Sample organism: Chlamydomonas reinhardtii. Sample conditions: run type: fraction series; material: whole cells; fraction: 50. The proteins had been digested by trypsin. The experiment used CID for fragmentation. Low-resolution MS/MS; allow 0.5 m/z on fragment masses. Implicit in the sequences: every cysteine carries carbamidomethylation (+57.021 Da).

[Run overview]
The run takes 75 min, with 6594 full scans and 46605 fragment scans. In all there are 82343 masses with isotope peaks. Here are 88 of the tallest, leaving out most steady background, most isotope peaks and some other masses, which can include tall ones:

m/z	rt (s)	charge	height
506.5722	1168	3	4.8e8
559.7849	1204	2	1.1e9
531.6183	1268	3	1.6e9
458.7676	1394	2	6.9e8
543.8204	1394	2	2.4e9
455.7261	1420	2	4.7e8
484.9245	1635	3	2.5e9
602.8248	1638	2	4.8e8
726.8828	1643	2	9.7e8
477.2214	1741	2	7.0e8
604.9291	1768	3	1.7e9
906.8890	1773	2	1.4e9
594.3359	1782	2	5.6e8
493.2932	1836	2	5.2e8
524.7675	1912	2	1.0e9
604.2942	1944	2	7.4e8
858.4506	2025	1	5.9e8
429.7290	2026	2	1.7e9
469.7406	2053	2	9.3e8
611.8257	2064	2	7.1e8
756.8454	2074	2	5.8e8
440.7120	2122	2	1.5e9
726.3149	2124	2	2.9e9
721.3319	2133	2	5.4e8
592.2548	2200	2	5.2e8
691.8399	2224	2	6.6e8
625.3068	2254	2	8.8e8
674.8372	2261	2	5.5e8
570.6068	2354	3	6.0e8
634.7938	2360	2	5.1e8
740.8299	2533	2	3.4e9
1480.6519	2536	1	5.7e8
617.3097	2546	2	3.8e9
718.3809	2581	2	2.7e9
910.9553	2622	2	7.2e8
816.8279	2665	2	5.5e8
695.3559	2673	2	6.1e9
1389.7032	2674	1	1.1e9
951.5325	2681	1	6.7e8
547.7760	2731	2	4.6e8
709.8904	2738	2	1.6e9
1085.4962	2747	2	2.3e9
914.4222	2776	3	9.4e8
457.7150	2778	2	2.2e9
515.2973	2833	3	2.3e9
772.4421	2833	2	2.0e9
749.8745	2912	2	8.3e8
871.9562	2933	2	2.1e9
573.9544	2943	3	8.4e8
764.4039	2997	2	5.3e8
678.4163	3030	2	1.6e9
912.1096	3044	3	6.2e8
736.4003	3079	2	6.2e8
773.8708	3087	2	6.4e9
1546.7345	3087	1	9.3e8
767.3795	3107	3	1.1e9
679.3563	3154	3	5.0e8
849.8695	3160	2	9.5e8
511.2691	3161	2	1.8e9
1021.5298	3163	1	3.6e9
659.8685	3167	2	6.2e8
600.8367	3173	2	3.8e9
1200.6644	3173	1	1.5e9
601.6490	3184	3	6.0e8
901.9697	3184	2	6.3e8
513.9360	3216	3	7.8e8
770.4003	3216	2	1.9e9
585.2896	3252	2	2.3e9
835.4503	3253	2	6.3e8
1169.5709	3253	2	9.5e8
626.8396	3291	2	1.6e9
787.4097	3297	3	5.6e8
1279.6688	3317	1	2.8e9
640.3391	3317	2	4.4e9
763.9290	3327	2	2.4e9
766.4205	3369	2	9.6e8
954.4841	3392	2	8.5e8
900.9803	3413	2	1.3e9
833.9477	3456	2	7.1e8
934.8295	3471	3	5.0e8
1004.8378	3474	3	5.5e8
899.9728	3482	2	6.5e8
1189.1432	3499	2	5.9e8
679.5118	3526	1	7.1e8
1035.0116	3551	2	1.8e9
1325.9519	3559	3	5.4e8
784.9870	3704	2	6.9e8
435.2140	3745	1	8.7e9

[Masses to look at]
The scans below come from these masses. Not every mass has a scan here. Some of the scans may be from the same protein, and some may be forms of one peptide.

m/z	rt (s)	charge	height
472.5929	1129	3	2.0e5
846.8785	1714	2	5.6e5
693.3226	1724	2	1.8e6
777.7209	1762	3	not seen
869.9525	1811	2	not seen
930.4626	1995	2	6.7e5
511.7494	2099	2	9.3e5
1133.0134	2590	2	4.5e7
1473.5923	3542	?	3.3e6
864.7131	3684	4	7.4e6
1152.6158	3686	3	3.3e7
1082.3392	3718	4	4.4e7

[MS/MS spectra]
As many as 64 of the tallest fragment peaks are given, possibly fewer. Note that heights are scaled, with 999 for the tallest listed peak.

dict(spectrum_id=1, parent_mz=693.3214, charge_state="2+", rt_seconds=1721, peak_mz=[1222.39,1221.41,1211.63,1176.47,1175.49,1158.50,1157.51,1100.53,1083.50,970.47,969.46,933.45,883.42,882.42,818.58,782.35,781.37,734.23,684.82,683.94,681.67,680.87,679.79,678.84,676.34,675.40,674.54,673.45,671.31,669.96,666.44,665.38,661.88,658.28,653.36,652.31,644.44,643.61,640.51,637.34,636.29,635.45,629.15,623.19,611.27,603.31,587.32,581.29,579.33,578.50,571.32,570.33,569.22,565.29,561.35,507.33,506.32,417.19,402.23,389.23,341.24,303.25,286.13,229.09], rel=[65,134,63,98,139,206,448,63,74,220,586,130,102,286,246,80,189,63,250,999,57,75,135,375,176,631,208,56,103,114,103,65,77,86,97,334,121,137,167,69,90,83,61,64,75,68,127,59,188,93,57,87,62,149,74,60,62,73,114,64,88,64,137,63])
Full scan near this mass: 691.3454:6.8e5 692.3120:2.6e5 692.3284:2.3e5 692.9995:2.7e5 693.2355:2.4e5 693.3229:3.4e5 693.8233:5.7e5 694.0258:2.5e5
Ion assignments:
y2: 303.25
y3: 402.23
y4: 565.29
y5: 652.31
y6: 781.37
y7: 882.42
y8: 969.46
y9: 1100.53
y10: 1157.51
y10 2+: 579.33
b2: 229.09
b3: 286.13
b4: 417.19
b7: 734.23
b11: 1211.63
b6-H2O: 587.32
a4: 389.23
p-H2O 2+: 683.94
y5 iso1: 653.36
y6 iso1: 782.35
y7 iso1: 883.42
y8 iso1: 970.47
y10 iso1: 1158.50
Candidate peptides:
  VEGMSTESYVQR | almost certain, 99%
Source protein: V-type proton ATPase subunit C (CHLRE_06g250250v5, A8HYU2)

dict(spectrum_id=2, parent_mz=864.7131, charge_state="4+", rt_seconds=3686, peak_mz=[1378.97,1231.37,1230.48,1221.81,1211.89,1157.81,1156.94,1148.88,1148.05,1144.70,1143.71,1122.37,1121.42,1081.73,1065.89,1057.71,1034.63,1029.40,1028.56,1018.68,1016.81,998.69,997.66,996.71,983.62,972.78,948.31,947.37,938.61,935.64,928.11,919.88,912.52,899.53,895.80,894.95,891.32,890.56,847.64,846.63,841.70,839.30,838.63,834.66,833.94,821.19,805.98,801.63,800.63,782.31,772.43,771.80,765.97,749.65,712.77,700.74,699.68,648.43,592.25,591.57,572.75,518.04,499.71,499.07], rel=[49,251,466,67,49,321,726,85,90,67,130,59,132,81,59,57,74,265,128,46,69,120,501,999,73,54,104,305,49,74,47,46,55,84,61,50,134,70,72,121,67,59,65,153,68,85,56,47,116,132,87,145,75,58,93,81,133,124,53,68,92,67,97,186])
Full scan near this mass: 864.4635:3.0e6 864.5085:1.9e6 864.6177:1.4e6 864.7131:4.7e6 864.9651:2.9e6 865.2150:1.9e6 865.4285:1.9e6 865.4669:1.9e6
Ion assignments:
y6: 699.68
y7: 800.63
y8: 899.53
y9: 996.71
y9 2+: 499.07
y10: 1143.71
y10 2+: 572.75
y14 2+: 782.31
y15 2+: 838.63
b9: 935.64
b10: 1034.63
b10 2+: 518.04
b11 2+: 591.57
b13 2+: 712.77
b16 2+: 890.56
b17 2+: 947.37
b18 2+: 1028.56
b20 2+: 1121.42
b21 2+: 1156.94
b22 2+: 1230.48
b25 2+: 1378.97
y7 iso1: 801.63
y9 iso1: 997.66
y10 iso1: 1144.70
Candidate peptides:
  AAIRDPDPVVFLENEILYGQAFPVTPQVLDK as its M+1 isotope | highly likely, 85%
Source protein: Pyruvate dehydrogenase E1 component subunit beta (CHLRE_16g677026v5, A8JBC6)

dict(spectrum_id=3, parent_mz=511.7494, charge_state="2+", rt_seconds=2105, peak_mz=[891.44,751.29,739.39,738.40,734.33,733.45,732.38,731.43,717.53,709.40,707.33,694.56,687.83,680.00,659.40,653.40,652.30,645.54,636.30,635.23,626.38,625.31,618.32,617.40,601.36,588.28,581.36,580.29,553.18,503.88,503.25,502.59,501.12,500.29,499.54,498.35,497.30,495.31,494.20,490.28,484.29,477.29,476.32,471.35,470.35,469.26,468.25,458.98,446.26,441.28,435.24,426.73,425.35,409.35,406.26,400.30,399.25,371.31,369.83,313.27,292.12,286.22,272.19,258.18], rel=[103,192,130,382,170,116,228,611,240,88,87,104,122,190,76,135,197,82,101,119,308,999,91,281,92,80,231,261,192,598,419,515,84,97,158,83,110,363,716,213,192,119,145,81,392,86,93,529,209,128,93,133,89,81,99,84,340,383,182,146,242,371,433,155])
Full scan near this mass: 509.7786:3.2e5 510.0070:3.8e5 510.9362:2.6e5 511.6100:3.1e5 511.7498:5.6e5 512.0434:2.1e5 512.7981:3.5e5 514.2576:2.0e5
Ion assignments:
y2: 272.19
y3: 371.31
y4: 470.35
y5: 617.40
y6: 731.43
y7: 891.44
y7 2+: 446.26
b2: 292.12
b3: 406.26
b4: 553.18
b5: 652.30
b6: 751.29
b5-NH3: 635.23
b6-NH3: 734.33
p-H2O 2+: 502.59
y4 iso1: 471.35
y5 iso1: 618.32
y6 iso1: 732.38
Candidate peptides:
  MCNFVVPR | almost certain, 99%
Source protein: V-type proton ATPase subunit C (CHLRE_06g250250v5, A8HYU2)

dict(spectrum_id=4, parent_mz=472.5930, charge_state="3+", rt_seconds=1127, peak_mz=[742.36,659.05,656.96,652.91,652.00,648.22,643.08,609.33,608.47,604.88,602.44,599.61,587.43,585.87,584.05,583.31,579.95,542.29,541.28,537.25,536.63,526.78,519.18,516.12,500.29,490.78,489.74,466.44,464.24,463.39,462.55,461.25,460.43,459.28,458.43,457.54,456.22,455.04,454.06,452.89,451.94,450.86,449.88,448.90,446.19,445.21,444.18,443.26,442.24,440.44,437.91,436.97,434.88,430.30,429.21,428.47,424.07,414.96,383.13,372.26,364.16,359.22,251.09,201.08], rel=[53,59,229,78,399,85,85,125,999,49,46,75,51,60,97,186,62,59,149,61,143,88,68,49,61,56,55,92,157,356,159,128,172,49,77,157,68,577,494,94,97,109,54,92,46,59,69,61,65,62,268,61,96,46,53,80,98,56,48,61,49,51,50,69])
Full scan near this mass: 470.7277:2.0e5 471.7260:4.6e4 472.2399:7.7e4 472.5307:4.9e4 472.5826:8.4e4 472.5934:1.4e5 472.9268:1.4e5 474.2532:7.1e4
Ion assignments:
y4: 372.26
y6: 500.29
y12 2+: 536.63
y13 2+: 579.95
y14 2+: 608.47
y15 2+: 652.00
b2: 201.08
Candidate peptides:
  LSGSFKPAGAGAGAPK | almost certain, 99%
Source protein: GCF C-terminal domain-containing protein (CHLRE_06g269350v5, A0A2K3DN72)

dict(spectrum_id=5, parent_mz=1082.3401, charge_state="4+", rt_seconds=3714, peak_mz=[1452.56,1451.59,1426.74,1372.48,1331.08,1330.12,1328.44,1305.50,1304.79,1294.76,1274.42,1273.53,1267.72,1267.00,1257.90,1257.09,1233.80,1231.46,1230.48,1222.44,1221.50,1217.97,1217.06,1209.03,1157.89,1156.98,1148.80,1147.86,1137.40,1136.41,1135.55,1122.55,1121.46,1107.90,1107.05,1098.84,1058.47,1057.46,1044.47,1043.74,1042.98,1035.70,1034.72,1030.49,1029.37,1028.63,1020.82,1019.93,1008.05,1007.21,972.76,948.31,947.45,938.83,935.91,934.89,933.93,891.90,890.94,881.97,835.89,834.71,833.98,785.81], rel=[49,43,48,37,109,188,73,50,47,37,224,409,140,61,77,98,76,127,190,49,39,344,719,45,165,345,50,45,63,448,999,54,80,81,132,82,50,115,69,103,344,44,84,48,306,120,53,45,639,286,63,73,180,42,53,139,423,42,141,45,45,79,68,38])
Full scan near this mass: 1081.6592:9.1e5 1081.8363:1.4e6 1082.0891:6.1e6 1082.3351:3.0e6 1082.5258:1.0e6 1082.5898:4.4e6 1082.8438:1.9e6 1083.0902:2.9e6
Ion assignments:
y18 2+: 1007.21
y19 2+: 1042.98
y20 2+: 1107.05
y21 2+: 1135.55
y22 2+: 1217.06
y23 2+: 1273.53
y24 2+: 1330.12
b10: 1034.72
b12: 1294.76
b16 2+: 890.94
b17 2+: 947.45
b18 2+: 1028.63
b19 2+: 1057.46
b20 2+: 1121.46
b21 2+: 1156.98
b22 2+: 1230.48
b24 2+: 1328.44
b10 iso1: 1035.70
Candidate peptides:
  AAIRDPDPVVFLENEILYGQAFPVTPQVLDKDFVLPIGK as its M+2 isotope | less likely, 35%
  AAIRDPDPVVFLENEILYGQAFPVTPQ[Deamidated]VLDKDFVLPIGK as its M+1 isotope | less likely, 25%
  AAIRDPDPVVFLENEILYGQ[Deamidated]AFPVTPQVLDKDFVLPIGK as its M+1 isotope | less likely, 20%
  AAIRDPDPVVFLEN[Deamidated]EILYGQAFPVTPQVLDKDFVLPIGK as its M+1 isotope | less likely, 10%
A deamidated peptide is hard to tell from a heavier isotope of the unmodified one.
Source protein: Pyruvate dehydrogenase E1 component subunit beta (CHLRE_16g677026v5, A8JBC6)

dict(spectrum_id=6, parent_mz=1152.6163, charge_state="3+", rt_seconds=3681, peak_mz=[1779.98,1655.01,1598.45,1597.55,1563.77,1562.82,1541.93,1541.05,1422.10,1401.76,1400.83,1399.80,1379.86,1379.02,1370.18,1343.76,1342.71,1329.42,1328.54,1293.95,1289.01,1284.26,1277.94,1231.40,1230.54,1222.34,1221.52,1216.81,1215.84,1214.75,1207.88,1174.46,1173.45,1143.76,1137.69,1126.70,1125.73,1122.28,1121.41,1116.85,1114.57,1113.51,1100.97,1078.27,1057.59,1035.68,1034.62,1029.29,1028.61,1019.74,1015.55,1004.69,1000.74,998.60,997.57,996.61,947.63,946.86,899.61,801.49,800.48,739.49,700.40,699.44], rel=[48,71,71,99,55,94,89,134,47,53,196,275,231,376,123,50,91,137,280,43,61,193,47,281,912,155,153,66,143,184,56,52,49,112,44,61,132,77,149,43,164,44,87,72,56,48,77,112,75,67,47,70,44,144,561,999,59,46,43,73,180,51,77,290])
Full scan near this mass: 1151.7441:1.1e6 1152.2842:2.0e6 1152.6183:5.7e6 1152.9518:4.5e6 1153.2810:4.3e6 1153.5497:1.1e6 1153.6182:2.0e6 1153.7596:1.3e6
Ion assignments:
y6: 699.44
y7: 800.48
y8: 899.61
y9: 996.61
y10: 1143.76
y11: 1214.75
y12: 1342.71
y13: 1399.80
y14: 1562.82
y20 2+: 1137.69
b7: 739.49
b10: 1034.62
b16: 1779.98
b18 2+: 1028.61
b20 2+: 1121.41
b22 2+: 1230.54
b24 2+: 1328.54
b25 2+: 1379.02
b28 2+: 1541.05
b29 2+: 1597.55
b30 2+: 1655.01
y10-H2O: 1125.73
b18-H2O 2+: 1019.74
y7 iso1: 801.49
y9 iso1: 997.57
b10 iso1: 1035.68
y11 iso1: 1215.84
y12 iso1: 1343.76
y13 iso1: 1400.83
y14 iso1: 1563.77
Candidate peptides:
  AAIRDPDPVVFLENEILYGQAFPVTPQVLDK as its M+1 isotope | almost certain, 98%
Source protein: Pyruvate dehydrogenase E1 component subunit beta (CHLRE_16g677026v5, A8JBC6)

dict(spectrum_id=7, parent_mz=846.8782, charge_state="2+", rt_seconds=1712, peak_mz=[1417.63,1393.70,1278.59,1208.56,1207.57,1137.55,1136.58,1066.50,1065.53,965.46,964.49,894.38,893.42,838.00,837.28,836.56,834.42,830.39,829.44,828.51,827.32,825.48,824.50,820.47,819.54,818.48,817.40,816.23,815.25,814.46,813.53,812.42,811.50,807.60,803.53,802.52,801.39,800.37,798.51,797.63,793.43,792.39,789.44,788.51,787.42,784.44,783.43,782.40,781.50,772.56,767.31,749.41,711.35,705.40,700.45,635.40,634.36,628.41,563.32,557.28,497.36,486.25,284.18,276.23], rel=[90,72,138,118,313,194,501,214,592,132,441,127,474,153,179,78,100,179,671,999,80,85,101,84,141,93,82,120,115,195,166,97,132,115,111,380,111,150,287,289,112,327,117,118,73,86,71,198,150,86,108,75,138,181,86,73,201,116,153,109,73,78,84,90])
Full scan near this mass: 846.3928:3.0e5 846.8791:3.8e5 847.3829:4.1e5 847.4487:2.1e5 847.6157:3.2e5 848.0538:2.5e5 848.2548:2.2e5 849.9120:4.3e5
Ion assignments:
y2: 276.23
y5: 563.32
y6: 634.36
y7: 705.40
y8: 792.39
y9: 893.42
y10: 964.49
y11: 1065.53
y12: 1136.58
y13: 1207.57
y14: 1278.59
y15: 1393.70
y17 2+: 781.50
b5: 486.25
b6: 557.28
b7: 628.41
b9: 800.37
b16: 1417.63
b8-H2O: 711.35
b9-H2O: 782.40
p-H2O 2+: 838.00
y6 iso1: 635.40
b9-H2O iso1: 783.43
y8 iso1: 793.43
y9 iso1: 894.38
y10 iso1: 965.46
y11 iso1: 1066.50
y12 iso1: 1137.55
y13 iso1: 1208.56
Candidate peptides:
  MPADAAATATSAAGDDTR | almost certain, 99%
Source protein: BTB domain-containing protein (CHLRE_01g012200v5, A0A2K3E5K7)

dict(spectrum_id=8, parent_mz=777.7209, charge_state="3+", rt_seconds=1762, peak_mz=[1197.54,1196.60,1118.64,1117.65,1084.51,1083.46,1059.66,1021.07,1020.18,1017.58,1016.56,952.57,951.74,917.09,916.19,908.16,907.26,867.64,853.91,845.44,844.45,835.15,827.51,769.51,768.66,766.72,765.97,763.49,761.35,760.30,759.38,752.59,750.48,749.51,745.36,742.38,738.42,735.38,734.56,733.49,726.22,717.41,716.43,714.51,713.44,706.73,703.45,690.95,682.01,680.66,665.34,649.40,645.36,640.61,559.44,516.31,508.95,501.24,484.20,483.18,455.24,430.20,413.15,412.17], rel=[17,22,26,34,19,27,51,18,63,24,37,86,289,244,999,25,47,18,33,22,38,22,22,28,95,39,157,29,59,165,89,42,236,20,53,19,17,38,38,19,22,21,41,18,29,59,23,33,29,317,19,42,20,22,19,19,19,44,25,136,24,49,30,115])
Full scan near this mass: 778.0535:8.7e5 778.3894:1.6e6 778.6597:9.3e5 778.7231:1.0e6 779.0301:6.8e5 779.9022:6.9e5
Ion assignments:
y5: 645.36
y6: 716.43
y7: 844.45
y9: 1016.56
y10: 1117.65
y14 2+: 752.59
y17 2+: 916.19
y18 2+: 951.74
b3: 430.20
b4: 501.24
y7-NH3: 827.51
b3-H2O: 412.17
b4-H2O or y13 3+: 483.18
y12 2+ or y19 3+: 680.66
b3-H2O iso1: 413.15
y6 iso1: 717.41
y7 iso1: 845.44
y9 iso1: 1017.58
y10 iso1: 1118.64
Candidate peptides:
  EYHAPTEGSELTTAQAEQLKK | almost certain, 99%
Source protein: V-type proton ATPase subunit C (CHLRE_06g250250v5, A8HYU2)

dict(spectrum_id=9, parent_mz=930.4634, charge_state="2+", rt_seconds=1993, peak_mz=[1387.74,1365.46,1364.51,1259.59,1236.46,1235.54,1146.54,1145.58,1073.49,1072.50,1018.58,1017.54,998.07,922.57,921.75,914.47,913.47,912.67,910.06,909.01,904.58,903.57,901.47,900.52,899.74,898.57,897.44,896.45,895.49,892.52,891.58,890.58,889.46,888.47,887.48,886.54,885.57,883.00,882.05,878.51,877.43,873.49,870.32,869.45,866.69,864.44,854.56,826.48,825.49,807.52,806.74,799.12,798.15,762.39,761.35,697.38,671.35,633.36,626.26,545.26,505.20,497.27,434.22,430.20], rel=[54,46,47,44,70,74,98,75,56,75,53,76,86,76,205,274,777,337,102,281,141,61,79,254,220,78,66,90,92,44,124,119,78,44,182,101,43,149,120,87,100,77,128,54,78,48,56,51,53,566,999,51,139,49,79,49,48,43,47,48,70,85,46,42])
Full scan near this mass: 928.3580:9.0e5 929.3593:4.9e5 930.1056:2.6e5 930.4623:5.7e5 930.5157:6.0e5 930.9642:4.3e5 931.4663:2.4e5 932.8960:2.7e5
Ion assignments:
y4: 434.22
y5: 505.20
y6: 633.36
y7: 761.35
y8: 889.46
y9: 1017.54
y10: 1145.58
y14 2+: 806.74
b6-H2O: 697.38
b7-H2O: 825.49
p-H2O 2+: 921.75
y7 iso1: 762.39
y9 iso1: 1018.58
Candidate peptides:
  FTPQQLQQQQQAGAMR | almost certain, 99%
Source protein: BTB domain-containing protein (CHLRE_01g012200v5, A0A2K3E5K7)

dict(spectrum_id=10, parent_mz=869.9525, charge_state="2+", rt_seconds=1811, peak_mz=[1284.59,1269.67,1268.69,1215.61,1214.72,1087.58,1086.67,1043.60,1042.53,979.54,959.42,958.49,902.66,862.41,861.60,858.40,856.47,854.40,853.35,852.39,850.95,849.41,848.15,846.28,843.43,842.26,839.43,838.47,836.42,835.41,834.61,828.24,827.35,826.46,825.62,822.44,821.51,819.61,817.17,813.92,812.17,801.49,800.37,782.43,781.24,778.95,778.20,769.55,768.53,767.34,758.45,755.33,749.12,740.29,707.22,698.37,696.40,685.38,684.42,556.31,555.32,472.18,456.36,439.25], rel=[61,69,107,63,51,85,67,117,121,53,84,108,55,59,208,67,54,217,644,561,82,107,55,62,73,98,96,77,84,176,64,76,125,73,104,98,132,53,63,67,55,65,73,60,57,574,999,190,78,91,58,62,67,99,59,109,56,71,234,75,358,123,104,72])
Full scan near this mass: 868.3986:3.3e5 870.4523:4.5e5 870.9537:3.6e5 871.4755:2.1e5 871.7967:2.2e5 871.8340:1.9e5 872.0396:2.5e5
Ion assignments:
y4: 456.36
y8: 800.37
y10: 958.49
y12: 1086.67
y14: 1214.72
y18 2+: 778.20
b10: 781.24
b11: 838.47
y4-NH3: 439.25
y8-H2O: 782.43
y10 iso1: 959.42
Candidate peptides:
  LAPAGDGAGAGTGGTEPVIK | about even, 45%
Source protein: GCF C-terminal domain-containing protein (CHLRE_06g269350v5, A0A2K3DN72), if the peptide is right

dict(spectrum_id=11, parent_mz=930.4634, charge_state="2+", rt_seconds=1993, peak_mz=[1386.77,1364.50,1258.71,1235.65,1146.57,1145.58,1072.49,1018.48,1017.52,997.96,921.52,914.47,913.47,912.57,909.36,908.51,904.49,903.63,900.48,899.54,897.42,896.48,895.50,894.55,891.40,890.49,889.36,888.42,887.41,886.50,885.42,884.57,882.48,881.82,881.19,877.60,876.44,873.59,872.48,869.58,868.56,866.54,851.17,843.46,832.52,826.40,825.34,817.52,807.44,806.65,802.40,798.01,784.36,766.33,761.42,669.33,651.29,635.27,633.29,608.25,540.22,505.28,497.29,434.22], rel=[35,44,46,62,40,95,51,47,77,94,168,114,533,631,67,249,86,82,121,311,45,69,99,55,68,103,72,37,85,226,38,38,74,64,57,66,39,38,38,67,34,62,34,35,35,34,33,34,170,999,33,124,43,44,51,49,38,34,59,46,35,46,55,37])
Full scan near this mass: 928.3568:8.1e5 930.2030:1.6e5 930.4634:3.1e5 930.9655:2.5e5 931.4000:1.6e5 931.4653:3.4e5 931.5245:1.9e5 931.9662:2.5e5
The same precursor as scan 9 and at about the same time. Recurring here: that scan's y4, y5, y6, y7, y8, y9, y10 and y14 2+.
Ion assignments:
y4: 434.22
y5: 505.28
y6: 633.29
y7: 761.42
y8: 889.36
y9: 1017.52
y10: 1145.58
y11: 1258.71
y12: 1386.77
y14 2+: 806.65
b7: 843.46
y8-NH3: 872.48
b7-H2O: 825.34
b7-NH3: 826.40
p-H2O 2+: 921.52
y9 iso1: 1018.48
y10 iso1: 1146.57
Candidate peptides:
  FTPQQLQQQQQAGAMR | almost certain, 99%
Source protein: BTB domain-containing protein (CHLRE_01g012200v5, A0A2K3E5K7)

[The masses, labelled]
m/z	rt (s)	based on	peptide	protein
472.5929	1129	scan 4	LSGSFKPAGAGAGAPK	GCF C-terminal domain-containing protein (A0A2K3DN72)
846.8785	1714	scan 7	MPADAAATATSAAGDDTR	BTB domain-containing protein (A0A2K3E5K7)
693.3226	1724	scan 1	VEGMSTESYVQR	V-type proton ATPase subunit C (A8HYU2)
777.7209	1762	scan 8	EYHAPTEGSELTTAQAEQLKK	V-type proton ATPase subunit C (A8HYU2)
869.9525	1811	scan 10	LAPAGDGAGAGTGGTEPVIK (only a guess)	GCF C-terminal domain-containing protein (A0A2K3DN72), if the peptide is right
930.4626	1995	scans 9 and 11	FTPQQLQQQQQAGAMR	BTB domain-containing protein (A0A2K3E5K7)
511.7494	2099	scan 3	MCNFVVPR	V-type proton ATPase subunit C (A8HYU2)
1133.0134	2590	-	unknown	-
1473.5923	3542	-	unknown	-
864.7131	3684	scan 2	AAIRDPDPVVFLENEILYGQAFPVTPQVLDK as its M+1 isotope	Pyruvate dehydrogenase E1 component subunit beta (A8JBC6)
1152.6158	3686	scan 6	AAIRDPDPVVFLENEILYGQAFPVTPQVLDK as its M+1 isotope	Pyruvate dehydrogenase E1 component subunit beta (A8JBC6)
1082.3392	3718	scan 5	AAIRDPDPVVFLENEILYGQAFPVTPQVLDKDFVLPIGK as its M+2 isotope (uncertain)	Pyruvate dehydrogenase E1 component subunit beta (A8JBC6)

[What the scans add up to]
- Scans 1, 3 and 8: 3 peptides of V-type proton ATPase subunit C (CHLRE_06g250250v5, A8HYU2). These scans cover residues 89-100, 199-206 and 245-265 of its 373 residues.
- Scans 2, 5 and 6: 2 peptides of Pyruvate dehydrogenase E1 component subunit beta (CHLRE_16g677026v5, A8JBC6). These scans cover residues 186-224 of its 353 residues.
- Scans 7, 9 and 11: 2 peptides of BTB domain-containing protein (CHLRE_01g012200v5, A0A2K3E5K7). These scans cover residues 1144-1159 and 1349-1366 of its 1376 residues.